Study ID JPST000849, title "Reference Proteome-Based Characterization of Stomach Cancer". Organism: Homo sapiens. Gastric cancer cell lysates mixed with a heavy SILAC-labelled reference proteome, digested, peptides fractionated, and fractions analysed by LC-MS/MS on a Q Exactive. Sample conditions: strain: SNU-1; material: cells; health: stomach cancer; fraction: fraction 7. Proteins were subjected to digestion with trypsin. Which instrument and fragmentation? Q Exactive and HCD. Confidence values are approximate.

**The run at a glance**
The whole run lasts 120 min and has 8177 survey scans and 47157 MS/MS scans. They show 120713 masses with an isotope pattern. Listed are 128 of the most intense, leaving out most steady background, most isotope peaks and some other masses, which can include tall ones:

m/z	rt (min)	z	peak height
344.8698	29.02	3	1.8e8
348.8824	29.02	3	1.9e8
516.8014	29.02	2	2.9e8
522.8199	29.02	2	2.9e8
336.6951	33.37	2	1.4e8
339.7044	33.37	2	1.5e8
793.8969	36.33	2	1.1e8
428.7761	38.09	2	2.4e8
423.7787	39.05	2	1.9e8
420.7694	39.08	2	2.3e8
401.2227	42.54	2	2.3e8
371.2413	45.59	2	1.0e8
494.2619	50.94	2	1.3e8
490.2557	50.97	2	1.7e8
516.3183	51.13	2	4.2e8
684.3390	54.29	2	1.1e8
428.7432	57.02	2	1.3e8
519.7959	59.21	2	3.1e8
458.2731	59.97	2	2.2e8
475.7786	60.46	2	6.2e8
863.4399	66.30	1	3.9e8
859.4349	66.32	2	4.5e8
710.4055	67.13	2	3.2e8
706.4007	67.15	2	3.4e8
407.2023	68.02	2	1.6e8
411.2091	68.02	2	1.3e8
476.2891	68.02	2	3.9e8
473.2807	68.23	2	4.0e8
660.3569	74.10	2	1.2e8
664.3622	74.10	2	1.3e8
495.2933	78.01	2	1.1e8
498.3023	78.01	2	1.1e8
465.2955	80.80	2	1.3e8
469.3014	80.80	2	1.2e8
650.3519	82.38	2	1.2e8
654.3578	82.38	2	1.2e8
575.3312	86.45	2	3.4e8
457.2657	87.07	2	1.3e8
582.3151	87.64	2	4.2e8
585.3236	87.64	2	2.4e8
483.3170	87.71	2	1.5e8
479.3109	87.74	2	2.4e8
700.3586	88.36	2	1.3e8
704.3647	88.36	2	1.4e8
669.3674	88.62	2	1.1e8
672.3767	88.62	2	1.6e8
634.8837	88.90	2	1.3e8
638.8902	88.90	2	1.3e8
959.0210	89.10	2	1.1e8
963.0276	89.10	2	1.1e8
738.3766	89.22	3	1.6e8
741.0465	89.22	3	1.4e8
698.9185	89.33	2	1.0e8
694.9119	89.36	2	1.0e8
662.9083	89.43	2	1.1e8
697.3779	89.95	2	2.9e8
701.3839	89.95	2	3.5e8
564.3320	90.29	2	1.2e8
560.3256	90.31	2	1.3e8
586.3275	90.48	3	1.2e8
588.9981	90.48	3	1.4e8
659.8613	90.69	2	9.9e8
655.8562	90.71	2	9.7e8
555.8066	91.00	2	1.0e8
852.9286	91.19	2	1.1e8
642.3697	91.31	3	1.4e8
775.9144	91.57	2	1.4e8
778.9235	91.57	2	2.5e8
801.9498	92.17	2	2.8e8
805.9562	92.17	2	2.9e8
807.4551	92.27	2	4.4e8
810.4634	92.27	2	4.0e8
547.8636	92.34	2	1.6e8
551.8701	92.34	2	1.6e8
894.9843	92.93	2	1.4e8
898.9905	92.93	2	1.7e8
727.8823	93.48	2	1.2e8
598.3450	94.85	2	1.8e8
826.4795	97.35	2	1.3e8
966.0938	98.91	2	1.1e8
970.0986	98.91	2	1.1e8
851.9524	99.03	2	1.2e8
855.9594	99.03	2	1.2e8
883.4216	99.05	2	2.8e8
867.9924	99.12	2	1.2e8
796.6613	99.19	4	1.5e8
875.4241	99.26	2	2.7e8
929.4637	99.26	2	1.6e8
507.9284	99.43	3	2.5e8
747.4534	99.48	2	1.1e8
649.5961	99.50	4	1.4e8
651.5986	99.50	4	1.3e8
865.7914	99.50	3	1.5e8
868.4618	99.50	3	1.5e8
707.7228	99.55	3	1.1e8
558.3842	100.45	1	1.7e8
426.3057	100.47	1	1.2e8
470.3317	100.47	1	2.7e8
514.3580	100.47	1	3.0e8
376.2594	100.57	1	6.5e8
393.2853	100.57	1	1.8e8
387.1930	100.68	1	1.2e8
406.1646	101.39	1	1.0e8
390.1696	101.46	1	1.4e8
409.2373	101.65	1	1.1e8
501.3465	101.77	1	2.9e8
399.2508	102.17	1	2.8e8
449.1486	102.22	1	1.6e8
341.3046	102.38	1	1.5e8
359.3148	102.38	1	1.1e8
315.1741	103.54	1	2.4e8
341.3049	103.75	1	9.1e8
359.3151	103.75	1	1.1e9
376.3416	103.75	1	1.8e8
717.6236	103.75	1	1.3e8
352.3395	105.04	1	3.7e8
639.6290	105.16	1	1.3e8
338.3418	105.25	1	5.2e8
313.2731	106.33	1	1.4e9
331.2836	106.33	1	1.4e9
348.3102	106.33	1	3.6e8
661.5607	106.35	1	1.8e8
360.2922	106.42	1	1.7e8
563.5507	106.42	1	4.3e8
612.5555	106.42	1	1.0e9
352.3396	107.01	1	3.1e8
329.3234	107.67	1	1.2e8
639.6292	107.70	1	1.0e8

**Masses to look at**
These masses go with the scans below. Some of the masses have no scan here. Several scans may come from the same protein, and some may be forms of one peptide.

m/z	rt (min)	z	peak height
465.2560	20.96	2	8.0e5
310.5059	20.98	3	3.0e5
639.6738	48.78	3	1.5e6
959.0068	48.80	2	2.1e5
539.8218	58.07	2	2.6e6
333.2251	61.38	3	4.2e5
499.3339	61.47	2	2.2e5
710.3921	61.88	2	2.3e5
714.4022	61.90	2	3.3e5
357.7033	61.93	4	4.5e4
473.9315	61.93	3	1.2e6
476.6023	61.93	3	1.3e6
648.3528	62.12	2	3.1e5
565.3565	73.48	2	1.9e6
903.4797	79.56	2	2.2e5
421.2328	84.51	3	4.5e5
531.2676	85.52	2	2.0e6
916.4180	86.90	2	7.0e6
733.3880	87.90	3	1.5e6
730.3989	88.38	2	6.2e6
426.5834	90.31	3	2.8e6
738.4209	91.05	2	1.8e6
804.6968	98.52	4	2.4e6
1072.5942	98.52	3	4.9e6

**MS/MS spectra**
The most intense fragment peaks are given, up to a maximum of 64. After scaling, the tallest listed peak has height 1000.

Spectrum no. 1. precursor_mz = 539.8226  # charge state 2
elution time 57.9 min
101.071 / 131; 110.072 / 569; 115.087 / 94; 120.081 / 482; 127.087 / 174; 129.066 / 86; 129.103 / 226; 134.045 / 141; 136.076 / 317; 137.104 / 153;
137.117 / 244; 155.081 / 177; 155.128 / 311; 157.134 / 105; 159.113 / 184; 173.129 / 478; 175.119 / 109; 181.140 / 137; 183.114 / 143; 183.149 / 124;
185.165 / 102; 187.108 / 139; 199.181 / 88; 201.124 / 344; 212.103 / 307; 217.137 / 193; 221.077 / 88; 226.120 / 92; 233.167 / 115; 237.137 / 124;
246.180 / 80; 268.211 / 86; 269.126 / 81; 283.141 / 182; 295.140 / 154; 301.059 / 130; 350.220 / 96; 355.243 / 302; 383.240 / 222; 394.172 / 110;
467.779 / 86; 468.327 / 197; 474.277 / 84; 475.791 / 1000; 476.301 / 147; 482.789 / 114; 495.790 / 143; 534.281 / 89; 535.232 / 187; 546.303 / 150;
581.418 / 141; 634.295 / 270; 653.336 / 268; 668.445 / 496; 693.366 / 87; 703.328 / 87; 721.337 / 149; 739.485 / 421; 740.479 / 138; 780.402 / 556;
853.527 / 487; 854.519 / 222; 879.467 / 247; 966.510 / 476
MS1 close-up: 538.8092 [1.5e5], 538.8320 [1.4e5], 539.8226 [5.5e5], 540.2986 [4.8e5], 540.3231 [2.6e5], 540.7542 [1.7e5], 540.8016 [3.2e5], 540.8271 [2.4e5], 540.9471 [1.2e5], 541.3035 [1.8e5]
Ions assigned: y1 +K(+8) = 155.128, y2 +L = 268.211, y3 +S = 355.243, y4 +I = 468.327, y5 +I = 581.418, y6 +S = 668.445, y7 +A = 739.485, y8 +N = 853.527, y9 2+ +P = 475.791, b2 +AG = 129.066, b3 +P = 226.120, y1-H2O = 137.117, y10-NH3 2+ = 495.790, b5-NH3 = 394.172, a2 = 101.071, GPN internal = 269.126, PNA internal = 283.141
Call: AGPNASIISLK(+8)
Reliability: almost certain, 99%

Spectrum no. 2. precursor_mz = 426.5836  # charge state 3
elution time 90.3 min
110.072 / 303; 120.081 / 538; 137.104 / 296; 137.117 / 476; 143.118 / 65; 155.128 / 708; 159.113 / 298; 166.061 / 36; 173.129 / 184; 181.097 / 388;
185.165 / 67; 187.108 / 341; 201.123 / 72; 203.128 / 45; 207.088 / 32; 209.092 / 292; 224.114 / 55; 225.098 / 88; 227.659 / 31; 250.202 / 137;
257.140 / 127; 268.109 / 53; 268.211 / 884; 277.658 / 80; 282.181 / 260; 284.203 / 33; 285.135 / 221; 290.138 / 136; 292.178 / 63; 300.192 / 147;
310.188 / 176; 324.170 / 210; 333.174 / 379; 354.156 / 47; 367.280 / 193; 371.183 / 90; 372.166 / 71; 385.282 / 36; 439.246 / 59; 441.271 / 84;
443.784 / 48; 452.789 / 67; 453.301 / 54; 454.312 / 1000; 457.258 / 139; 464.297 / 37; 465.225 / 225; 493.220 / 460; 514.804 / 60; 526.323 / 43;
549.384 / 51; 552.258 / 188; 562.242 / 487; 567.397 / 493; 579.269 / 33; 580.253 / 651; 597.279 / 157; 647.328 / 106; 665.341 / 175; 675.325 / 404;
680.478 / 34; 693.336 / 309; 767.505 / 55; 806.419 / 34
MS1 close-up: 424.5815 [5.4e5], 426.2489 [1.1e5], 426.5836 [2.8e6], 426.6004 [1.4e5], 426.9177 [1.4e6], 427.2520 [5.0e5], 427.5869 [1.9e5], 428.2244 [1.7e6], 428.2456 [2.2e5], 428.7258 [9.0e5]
Ions assigned: y1 +K(+8) = 155.128, y2 +L = 268.211, y3 +V = 367.280, y4 +S = 454.312, y4 2+ = 227.659, y5 +L = 567.397, y5 2+ = 284.203, y6 +I = 680.478, y8 2+ +HS = 452.789, y9 2+ +F = 526.323, y1-H2O = 137.117, y2-H2O = 250.202, y5-H2O = 549.384, y8-H2O 2+ = 443.784, b2-H2O = 209.092, b4-H2O = 493.220, b5-H2O = 580.253, b6-H2O = 693.336, b7-H2O = 806.419, SV-CO internal = 159.113, SI-CO internal = 173.129, SV internal = 187.108, SI internal = 201.123, HS-H2O internal = 207.088, HS internal = 225.098, FH-CO internal = 257.140, LSV-H2O internal = 282.181, FH internal = 285.135, LSV internal = 300.192, FHS-H2O internal = 354.156, FHS internal = 372.166, immonium H = 110.072, immonium F = 120.081
Call: EPFHSILSVLK(+8)
Reliability: almost certain, 99%

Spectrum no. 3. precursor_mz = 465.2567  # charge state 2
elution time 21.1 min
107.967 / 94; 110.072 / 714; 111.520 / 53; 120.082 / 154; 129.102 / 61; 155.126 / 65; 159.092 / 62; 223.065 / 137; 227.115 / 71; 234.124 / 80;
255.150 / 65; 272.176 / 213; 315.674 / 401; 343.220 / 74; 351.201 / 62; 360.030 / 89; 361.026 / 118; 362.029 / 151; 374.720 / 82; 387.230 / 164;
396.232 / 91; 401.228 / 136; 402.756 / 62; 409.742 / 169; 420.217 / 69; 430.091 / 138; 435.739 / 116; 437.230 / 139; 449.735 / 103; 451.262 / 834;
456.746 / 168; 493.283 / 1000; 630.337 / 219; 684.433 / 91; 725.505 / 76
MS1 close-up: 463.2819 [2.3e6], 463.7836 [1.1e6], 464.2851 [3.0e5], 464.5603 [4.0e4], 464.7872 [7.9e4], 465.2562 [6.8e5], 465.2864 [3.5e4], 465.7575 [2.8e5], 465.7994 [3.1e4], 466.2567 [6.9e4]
Ions assigned: y4 = 396.232, y5 +P = 493.283, y6 +H = 630.337, y6 2+ = 315.674, b3 +WIH = 437.230, a2 = 272.176, precursor-NH3 2+ = 456.746, immonium H = 110.072, immonium W = 159.092
Call: WIHPASGR(+6)
Reliability: about even, 45%
Not ruled out: another sequence or form (about even, 55%)

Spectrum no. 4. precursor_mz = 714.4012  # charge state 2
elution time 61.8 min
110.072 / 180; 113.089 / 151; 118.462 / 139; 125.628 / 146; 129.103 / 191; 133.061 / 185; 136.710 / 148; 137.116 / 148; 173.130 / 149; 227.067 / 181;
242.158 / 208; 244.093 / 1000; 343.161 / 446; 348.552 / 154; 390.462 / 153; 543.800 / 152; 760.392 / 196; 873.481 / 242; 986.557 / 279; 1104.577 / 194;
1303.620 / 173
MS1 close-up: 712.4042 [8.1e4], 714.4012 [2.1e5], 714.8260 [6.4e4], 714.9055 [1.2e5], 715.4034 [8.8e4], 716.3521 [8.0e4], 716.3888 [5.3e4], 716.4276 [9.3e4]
Ions assigned: y2 +SK(+8) = 242.158, y6 = 760.392, y7 +L = 873.481, y8 +I = 986.557, b2 +DQ = 244.093, b3 +V = 343.161, y1-H2O = 137.116, b2-NH3 = 227.067, immonium H = 110.072
Call: DQVVILHHMLSK(+8)
Reliability: almost certain, 99%

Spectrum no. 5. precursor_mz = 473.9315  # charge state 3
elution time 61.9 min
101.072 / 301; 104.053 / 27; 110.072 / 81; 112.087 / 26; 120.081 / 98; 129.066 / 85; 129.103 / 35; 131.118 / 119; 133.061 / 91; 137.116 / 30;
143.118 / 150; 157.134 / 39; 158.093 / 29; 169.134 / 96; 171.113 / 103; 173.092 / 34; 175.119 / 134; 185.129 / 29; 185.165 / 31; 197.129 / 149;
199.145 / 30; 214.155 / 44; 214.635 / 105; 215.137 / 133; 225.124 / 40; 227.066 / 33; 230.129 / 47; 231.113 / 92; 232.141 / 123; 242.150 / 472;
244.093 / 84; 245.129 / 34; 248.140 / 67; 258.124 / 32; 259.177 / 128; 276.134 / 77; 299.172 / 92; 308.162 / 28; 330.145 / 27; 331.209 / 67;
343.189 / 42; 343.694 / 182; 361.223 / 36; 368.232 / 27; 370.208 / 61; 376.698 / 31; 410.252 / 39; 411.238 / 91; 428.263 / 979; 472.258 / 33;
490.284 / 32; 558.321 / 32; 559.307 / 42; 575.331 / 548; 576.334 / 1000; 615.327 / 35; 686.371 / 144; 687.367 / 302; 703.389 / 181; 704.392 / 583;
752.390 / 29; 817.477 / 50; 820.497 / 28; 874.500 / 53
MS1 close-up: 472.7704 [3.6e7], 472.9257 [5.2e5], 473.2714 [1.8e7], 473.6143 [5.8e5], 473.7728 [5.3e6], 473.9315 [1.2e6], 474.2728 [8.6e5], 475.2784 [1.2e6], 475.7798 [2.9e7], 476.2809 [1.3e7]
Ions assigned: y5 = 615.327, y6 +H = 752.390, y6 2+ = 376.698, b2 +DQ = 244.093, y1-H2O = 129.103, b2-NH3 = 227.066, immonium Q = 101.072, immonium M = 104.053, immonium H = 110.072
Call: DQVVILHHMLSK
Reliability: highly likely, 90%

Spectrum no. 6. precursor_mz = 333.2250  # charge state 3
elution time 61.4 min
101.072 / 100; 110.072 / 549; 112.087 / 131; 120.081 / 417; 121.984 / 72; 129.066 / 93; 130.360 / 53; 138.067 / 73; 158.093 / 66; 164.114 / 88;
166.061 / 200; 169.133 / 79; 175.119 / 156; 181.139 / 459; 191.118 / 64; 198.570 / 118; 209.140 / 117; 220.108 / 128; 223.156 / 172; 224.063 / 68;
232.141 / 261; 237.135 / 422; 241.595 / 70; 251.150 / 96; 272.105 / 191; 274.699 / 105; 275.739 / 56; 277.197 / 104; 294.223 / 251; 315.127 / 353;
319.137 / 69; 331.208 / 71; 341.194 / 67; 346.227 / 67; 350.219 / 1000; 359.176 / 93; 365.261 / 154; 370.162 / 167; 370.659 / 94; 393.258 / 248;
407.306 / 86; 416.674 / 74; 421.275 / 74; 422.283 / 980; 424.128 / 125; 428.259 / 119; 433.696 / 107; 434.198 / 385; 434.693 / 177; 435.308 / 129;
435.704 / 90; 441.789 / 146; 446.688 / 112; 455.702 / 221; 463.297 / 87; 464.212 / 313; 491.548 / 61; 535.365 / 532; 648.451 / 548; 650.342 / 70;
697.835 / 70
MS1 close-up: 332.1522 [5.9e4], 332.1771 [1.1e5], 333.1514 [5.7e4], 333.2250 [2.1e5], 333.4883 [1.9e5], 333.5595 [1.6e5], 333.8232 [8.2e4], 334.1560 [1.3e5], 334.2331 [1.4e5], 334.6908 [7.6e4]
Ions assigned: y1 +R(+6) = 181.139, y2 +L = 294.223, y3 +A = 365.261, y4 +G = 422.283, y5 +I = 535.365, y6 +I = 648.451, y7 2+ +H = 393.258, b3 +LVH = 350.219, y1-NH3 = 164.114, y2-NH3 = 277.197, GA-CO internal = 101.072, GA internal = 129.066, VH-CO internal = 209.140, HI-CO internal = 223.156, VH internal = 237.135, HI internal = 251.150, immonium H = 110.072
Call: LVHIIGALR(+6)
Reliability: almost certain, 99%

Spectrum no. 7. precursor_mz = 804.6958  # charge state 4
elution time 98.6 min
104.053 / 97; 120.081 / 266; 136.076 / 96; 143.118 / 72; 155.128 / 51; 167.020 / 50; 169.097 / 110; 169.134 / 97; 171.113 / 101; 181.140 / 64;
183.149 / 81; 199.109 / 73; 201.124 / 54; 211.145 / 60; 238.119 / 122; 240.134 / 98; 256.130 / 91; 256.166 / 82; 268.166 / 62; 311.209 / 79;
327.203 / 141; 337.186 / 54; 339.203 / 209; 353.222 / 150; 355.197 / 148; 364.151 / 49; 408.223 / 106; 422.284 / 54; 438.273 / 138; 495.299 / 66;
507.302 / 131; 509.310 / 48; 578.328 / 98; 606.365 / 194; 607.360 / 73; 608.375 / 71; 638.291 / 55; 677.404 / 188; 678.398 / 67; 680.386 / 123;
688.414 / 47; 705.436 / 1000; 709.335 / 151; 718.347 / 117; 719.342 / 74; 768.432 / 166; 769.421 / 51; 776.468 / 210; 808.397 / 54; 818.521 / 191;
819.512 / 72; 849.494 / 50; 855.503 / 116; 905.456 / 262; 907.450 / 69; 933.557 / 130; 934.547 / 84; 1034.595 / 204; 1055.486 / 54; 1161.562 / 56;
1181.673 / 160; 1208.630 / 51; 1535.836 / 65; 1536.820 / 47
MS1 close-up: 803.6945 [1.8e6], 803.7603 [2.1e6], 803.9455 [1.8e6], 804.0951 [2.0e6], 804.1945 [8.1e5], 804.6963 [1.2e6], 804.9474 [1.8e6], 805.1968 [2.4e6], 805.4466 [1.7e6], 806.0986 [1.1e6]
Ions assigned: y1 +R(+6) = 181.140, y4 +SNI = 495.299, y6 +PI = 705.436, y6 2+ = 353.222, y7 +I = 818.521, y8 +D = 933.557, y9 +T = 1034.595, y10 +F = 1181.673, y14 2+ = 768.432, b2 +VA = 171.113, b3 +P = 268.166, b4 +A = 339.203, b7 +PAA = 578.328, b8 +V = 677.404, b9 +V = 776.468, y6-NH3 = 688.414, b10-H2O = 855.503, a2 = 143.118, a4 = 311.209, AP internal = 169.097, IP-CO internal = 183.149, PT internal = 199.109, IS internal = 201.124, IP internal = 211.145, PTG-H2O internal = 238.119, APA internal = 240.134, PTG internal = 256.130, APAP internal = 337.186, VPTG internal = 355.197, FTD internal = 364.151, PAPAA internal = 408.223, PAAVV internal = 438.273, immonium M = 104.053, immonium F = 120.081
Call: VAPAPAAVVPPTGPGMAPVPTGVFTDIPISNIR(+6)
Reliability: almost certain, 99%

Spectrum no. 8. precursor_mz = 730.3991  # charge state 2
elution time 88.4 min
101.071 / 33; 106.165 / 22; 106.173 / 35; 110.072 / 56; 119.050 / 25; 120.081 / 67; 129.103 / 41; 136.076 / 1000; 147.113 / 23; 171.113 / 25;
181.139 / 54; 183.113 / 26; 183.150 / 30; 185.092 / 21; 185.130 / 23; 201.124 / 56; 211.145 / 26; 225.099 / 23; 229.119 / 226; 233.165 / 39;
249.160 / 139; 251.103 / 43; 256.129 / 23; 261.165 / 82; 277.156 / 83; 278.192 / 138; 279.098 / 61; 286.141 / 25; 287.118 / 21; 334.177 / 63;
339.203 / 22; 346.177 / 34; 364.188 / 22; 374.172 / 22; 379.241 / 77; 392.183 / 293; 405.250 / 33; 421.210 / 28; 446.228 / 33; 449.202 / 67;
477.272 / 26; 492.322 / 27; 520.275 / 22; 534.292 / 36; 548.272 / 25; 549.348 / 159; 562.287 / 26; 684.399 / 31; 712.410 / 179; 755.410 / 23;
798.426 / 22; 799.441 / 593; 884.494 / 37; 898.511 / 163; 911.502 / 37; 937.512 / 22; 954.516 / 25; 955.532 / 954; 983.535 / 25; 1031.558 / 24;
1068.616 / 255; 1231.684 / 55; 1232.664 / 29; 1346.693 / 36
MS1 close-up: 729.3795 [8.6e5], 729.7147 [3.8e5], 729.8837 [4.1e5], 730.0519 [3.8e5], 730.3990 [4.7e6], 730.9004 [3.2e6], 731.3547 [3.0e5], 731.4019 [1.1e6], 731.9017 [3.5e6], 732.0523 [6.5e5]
Ions assigned: y1 +R(+6) = 181.139, y2 +P = 278.192, y3 +T = 379.241, y4 +L = 492.322, y5 +G = 549.348, y6 +Y = 712.410, y7 +S = 799.441, y8 +V = 898.511, y9 +G = 955.532, y10 +L = 1068.616, y11 +Y = 1231.684, b2 +LD = 229.119, b3 +Y = 392.183, b5 +LG = 562.287, y2-NH3 = 261.165, b3-H2O = 374.172, a2 = 201.124, a3 = 364.188, a5 = 534.292, LG internal = 171.113, YL-CO internal = 249.160, SY internal = 251.103, YL internal = 277.156, DY internal = 279.098, YLG internal = 334.177, SYGL internal = 421.210, DYLG internal = 449.202, immonium Y = 136.076
Call: LDYLGVSYGLTPR(+6)
Reliability: almost certain, 99%

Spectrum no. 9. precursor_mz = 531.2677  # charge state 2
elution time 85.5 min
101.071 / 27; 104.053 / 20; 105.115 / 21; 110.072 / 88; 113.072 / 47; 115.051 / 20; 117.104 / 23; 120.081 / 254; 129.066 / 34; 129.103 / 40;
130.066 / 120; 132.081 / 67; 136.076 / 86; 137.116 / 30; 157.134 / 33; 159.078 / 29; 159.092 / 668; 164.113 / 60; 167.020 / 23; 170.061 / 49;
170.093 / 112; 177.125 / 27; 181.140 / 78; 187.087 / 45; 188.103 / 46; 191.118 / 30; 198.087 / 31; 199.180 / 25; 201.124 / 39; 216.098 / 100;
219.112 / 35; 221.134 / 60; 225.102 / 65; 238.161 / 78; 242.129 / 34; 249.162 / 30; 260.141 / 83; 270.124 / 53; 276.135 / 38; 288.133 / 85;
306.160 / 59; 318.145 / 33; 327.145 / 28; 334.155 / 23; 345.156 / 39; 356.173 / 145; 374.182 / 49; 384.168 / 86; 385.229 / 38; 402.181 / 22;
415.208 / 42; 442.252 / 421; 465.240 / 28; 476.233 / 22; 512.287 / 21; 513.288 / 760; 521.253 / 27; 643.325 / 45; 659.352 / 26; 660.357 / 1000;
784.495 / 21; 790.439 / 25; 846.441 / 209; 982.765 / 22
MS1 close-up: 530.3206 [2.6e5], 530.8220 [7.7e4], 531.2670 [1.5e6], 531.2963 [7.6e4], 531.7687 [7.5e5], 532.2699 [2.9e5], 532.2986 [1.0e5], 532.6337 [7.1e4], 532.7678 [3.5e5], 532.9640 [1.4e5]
Ions assigned: y1 +R(+6) = 181.140, y2 +G = 238.161, y3 +F = 385.229, y4 +G = 442.252, y5 +A = 513.288, y6 +F = 660.357, y7 +W = 846.441, b2 +GG = 115.051, b3 +T = 216.098, b4 +W = 402.181, y1-NH3 = 164.113, y2-NH3 = 221.134, y6-NH3 = 643.325, y7-NH3 2+ = 415.208, y8-H2O 2+ = 465.240, b3-H2O = 198.087, b4-H2O = 384.168, a3 = 188.103, a4 = 374.182, AG-CO internal = 101.071, AG internal = 129.066, GT internal = 159.078, FA-CO internal = 191.118, FA internal = 219.112, TW-CO internal = 260.141, TW-H2O internal = 270.124, FAG internal = 276.135, TW internal = 288.133, WF-CO internal = 306.160, GTW-H2O internal = 327.145, WF internal = 334.155, GTW internal = 345.156, immonium F = 120.081, immonium W = 159.092
Call: GGTWFAGFGR(+6)
Reliability: almost certain, 99%

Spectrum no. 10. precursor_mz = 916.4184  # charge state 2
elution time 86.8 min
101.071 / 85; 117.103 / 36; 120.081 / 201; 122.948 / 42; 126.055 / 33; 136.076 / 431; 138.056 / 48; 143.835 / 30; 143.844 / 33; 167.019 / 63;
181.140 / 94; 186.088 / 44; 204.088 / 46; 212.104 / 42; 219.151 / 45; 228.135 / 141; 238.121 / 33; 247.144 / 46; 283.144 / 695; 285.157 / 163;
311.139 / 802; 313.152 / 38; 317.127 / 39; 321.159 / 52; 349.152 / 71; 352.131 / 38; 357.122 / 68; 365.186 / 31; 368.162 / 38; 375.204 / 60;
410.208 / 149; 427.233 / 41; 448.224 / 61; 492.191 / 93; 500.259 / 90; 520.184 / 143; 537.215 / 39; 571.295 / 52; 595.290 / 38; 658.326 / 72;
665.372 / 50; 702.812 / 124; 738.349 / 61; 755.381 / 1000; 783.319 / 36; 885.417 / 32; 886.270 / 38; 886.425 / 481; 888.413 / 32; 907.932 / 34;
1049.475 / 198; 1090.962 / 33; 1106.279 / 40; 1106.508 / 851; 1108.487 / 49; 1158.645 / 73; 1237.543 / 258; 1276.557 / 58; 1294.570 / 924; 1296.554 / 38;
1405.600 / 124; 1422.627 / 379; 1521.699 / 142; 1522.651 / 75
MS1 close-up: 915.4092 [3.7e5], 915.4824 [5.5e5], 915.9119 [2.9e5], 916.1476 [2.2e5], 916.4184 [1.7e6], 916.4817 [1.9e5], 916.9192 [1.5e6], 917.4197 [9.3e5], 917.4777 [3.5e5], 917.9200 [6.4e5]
Ions assigned: y1 +R(+6) = 181.140, y4 +SMT = 500.259, y5 +A = 571.295, y6 +S = 658.326, y7 +P = 755.381, y8 +M = 886.425, y9 +Y = 1049.475, y10 +G = 1106.508, y11 +M = 1237.543, y12 +G = 1294.570, y13 +Q = 1422.627, y14 +V = 1521.699, b2 +YF = 311.139, b3 +V = 410.208, b5 +QG = 595.290, y7-NH3 = 738.349, y12-H2O = 1276.557, y13-NH3 = 1405.600, y13-H2O 2+ = 702.812, a2 = 283.144, QG internal = 186.088, FV-CO internal = 219.151, VQ internal = 228.135, FV internal = 247.144, VQG internal = 285.157, QGM internal = 317.127, MGY internal = 352.131, FVQ internal = 375.204, immonium Q = 101.071, immonium F = 120.081, immonium Y = 136.076
Call: YFVQGMGYMPSASMTR(+6)
Reliability: almost certain, 99%

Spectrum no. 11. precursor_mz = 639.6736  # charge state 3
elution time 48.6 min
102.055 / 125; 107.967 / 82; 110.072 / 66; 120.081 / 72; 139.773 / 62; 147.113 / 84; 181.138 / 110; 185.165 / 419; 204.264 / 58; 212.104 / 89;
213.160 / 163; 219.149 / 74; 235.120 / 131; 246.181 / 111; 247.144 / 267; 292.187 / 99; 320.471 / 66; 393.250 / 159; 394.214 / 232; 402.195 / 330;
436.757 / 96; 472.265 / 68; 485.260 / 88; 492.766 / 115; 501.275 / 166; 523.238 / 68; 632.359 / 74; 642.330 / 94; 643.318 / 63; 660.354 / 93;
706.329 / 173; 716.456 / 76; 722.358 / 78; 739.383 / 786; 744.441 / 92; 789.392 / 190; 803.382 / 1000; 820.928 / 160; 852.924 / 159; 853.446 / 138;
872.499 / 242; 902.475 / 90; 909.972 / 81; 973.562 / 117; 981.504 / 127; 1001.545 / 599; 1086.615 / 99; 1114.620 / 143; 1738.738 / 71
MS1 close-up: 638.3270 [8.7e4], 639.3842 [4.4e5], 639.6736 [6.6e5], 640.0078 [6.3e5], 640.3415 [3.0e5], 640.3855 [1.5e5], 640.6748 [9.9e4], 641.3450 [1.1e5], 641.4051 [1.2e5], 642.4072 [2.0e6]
Ions assigned: y1 +R(+6) = 181.138, y3 +YQ = 472.265, y5 +SM(ox) = 706.329, y6 +P = 803.382, y6 2+ = 402.195, y14 2+ = 852.924, b2 +VL = 213.160, b7 = 744.441, b8 +Q = 872.499, b8 2+ = 436.757, b9 +E = 1001.545, b9 2+ = 501.275, b10 +L = 1114.620, y5-CH4SO = 642.330, y6-CH4SO = 739.383, y8-CH4SO = 981.504, y14-CH4SO 2+ = 820.928, b9-NH3 2+ = 492.766, a2 = 185.165, PN internal = 212.104, immonium E = 102.055
Call: VLSR(+6)PNAQELPSM(ox)YQR(+6)
Reliability: almost certain, 99%

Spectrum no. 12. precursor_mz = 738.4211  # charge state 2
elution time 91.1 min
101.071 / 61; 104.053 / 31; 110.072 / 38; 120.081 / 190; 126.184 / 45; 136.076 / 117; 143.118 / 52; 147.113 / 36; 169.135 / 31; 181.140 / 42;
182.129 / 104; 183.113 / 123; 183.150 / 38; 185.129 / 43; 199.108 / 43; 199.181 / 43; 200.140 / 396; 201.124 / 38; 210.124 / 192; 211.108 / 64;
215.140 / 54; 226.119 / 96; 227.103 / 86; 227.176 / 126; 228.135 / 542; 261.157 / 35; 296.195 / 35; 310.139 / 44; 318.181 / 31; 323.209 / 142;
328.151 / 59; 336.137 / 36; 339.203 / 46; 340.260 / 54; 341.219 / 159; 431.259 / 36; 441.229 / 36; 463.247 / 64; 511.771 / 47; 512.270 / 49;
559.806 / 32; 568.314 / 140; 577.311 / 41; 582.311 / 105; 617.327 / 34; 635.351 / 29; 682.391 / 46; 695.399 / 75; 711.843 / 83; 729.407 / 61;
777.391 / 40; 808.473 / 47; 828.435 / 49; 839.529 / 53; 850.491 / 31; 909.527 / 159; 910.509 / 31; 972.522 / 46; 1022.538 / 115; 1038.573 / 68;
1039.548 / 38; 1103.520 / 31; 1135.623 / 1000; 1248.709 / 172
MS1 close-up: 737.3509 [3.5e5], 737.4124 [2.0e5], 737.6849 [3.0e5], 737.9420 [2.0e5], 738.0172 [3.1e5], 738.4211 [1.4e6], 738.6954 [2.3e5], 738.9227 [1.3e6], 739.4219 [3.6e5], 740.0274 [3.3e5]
Ions assigned: y1 +R(+6) = 181.140, y4 +SWQ = 582.311, y5 +L = 695.399, y6 +L = 808.473, y7 +T = 909.527, y8 +E = 1038.573, y9 +P = 1135.623, y9 2+ = 568.314, y10 +I = 1248.709, b2 +QV = 228.135, b3 +I = 341.219, y9-NH3 2+ = 559.806, b2-H2O = 210.124, b2-NH3 = 211.108, b3-H2O = 323.209, a1 = 101.071, a2 = 200.140, LS-H2O internal = 183.113, PE-CO internal = 199.108, LL-CO internal = 199.181, LS internal = 201.124, TL internal = 215.140, PE internal = 227.103, LL internal = 227.176, PET-H2O internal = 310.139, PET internal = 328.151
Call: QVIPETLLSWQR(+6)
Reliability: almost certain, 99%

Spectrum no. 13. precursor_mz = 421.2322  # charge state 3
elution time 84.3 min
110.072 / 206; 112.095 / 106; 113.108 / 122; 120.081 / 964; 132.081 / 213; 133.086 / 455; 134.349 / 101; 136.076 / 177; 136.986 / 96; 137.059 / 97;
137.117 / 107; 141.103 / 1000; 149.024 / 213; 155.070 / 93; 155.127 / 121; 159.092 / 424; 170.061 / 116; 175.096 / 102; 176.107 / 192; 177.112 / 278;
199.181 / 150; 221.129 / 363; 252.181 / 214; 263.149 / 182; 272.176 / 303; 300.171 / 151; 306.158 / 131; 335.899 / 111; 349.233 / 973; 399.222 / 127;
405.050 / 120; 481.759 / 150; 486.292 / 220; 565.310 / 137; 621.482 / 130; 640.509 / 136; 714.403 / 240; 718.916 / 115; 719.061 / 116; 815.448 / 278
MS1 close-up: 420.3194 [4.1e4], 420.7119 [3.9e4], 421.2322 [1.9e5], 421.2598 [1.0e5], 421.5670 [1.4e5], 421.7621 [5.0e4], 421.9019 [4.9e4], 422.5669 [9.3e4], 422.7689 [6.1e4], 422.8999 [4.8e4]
Ions assigned: y1 +K(+8) = 155.127, y2 +P = 252.181, y3 +P = 349.233, y4 +H = 486.292, y6 +LD = 714.403, y7 +T = 815.448, y8 2+ +F = 481.759, b2 +LW = 300.171, y1-H2O = 137.117, y7-H2O 2+ = 399.222, a2 = 272.176, immonium H = 110.072, immonium F = 120.081, immonium W = 159.092
Call: LWFTLDHPPK(+8)
Reliability: almost certain, 99%

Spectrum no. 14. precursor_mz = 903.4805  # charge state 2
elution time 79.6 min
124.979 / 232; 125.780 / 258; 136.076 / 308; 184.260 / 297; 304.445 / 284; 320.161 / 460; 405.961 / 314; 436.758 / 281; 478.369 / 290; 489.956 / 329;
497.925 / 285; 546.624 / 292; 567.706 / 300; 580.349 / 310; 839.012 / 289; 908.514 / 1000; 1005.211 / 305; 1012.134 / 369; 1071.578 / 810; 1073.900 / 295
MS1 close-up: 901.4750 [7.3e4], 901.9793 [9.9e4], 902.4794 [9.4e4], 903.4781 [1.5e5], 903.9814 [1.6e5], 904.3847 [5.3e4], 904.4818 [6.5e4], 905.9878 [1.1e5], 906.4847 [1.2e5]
Ions assigned: y5 = 580.349, y9 = 908.514, y10 +Y = 1071.578, b3 +VYG = 320.161, immonium Y = 136.076
Call: VYGAGSSLYGGTITINAR(+6)
Reliability: about even, 60%
Not ruled out: another sequence or form (about even, 40%)

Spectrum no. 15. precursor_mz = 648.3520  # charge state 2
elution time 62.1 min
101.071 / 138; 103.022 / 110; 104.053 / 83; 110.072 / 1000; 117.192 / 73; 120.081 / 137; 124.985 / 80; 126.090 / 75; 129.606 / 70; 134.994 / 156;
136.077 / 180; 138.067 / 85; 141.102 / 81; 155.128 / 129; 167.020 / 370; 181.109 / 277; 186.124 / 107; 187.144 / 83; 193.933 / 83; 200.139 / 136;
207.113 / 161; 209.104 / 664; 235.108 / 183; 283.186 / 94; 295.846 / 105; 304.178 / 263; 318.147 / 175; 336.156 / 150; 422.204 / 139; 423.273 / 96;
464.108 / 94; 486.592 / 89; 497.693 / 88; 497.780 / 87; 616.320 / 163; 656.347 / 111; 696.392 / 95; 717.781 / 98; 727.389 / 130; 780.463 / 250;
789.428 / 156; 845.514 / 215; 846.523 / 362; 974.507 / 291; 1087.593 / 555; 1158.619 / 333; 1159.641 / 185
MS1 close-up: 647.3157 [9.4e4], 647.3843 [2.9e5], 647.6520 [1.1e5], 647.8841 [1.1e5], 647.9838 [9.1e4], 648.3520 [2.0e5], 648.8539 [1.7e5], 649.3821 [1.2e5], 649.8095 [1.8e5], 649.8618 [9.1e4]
Ions assigned: y6 = 789.428, y8 +GQ = 974.507, y9 +L = 1087.593, y10 +A = 1158.619, b2 +HA = 209.104, b3-H2O = 304.178, a2 = 181.109, immonium Q = 101.071, immonium H = 110.072, immonium F = 120.081, immonium Y = 136.077
Call: HALGQYVQAFR(+6)
Reliability: more likely than not, 70%
Not ruled out: another sequence or form (less likely, 30%)

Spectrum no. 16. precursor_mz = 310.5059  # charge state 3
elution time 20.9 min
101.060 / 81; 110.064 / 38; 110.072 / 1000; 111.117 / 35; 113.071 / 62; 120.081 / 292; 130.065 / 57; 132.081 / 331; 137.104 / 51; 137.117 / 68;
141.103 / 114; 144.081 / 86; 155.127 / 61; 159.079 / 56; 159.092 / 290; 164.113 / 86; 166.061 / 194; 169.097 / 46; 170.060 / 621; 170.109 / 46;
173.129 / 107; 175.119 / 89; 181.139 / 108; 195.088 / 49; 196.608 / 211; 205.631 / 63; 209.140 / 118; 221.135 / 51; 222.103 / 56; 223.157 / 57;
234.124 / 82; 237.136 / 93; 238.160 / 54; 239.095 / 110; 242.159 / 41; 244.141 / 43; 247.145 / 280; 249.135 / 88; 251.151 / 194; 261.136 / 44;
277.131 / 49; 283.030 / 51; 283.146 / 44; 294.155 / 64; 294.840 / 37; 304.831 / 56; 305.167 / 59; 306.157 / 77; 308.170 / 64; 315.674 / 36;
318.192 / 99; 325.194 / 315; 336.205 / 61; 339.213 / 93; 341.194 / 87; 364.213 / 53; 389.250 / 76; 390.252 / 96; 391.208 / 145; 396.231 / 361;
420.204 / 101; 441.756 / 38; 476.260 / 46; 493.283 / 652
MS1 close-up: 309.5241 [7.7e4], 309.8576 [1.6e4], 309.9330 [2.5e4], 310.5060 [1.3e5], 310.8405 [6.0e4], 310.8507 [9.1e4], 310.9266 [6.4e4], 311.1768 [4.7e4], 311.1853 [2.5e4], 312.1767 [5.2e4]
Ions assigned: y1 +R(+6) = 181.139, y2 +G = 238.160, y3 +S = 325.194, y4 +A = 396.231, y5 +P = 493.283, y5 2+ = 247.145, y6 2+ +H = 315.674, y1-NH3 = 164.113, y2-NH3 = 221.135, y3-NH3 = 308.170, y5-NH3 = 476.260, b5-H2O 2+ = 294.155, precursor-NH3 3+ = 304.831, PA-CO internal = 141.103, AS internal = 159.079, PA internal = 169.097, IH-CO internal = 223.157, IH internal = 251.151, HPA internal = 306.157, immonium H = 110.072, immonium W = 159.092, precursor-NH3 3+ iso1 = 305.167
Call: WIHPASGR(+6)
Reliability: almost certain, 99%

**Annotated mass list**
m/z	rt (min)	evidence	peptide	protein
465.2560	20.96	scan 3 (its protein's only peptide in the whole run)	WIHPASGR(+6) (only a guess)	AK3, if the peptide is right (rests on one peptide)
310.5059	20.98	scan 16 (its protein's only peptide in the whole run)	WIHPASGR(+6)	AK3 (rests on one peptide)
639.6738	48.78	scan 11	VLSR(+6)PNAQELPSM(ox)YQR(+6)	PHB2
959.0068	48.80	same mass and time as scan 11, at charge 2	VLSR(+6)PNAQELPSM(ox)YQR(+6)	PHB2
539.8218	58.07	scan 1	AGPNASIISLK(+8)	NAT10
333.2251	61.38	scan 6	LVHIIGALR(+6)	TMEM43
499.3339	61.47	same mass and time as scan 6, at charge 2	LVHIIGALR(+6)	TMEM43
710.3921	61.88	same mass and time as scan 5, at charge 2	DQVVILHHMLSK	NAT10
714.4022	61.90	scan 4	DQVVILHHMLSK(+8)	NAT10
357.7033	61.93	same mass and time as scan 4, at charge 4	DQVVILHHMLSK(+8)	NAT10
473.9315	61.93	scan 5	DQVVILHHMLSK	NAT10
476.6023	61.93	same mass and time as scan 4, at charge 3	DQVVILHHMLSK(+8)	NAT10
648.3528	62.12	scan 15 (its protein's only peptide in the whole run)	HALGQYVQAFR(+6) (uncertain)	GTF3C3, if the peptide is right (rests on one peptide)
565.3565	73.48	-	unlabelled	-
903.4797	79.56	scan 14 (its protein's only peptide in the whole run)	VYGAGSSLYGGTITINAR(+6) (uncertain)	RNF20, if the peptide is right (rests on one peptide)
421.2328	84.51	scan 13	LWFTLDHPPK(+8)	CYB5R1
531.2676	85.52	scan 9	GGTWFAGFGR(+6)	NDUFV1
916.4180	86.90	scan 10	YFVQGMGYMPSASMTR(+6)	NDRG1
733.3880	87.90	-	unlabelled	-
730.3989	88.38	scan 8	LDYLGVSYGLTPR(+6)	NAT10
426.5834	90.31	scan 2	EPFHSILSVLK(+8)	NAXE
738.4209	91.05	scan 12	QVIPETLLSWQR(+6)	PLBD1
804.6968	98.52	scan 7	VAPAPAAVVPPTGPGMAPVPTGVFTDIPISNIR(+6)	DLAT
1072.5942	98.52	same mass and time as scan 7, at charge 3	VAPAPAAVVPPTGPGMAPVPTGVFTDIPISNIR(+6)	DLAT

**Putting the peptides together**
- Scans 1, 4, 5 and 8: 3 peptides of RNA cytidine acetyltransferase (NAT10, Q9H0A0). These scans cover residues 35-46, 706-718 and 979-989 of its 1025 residues.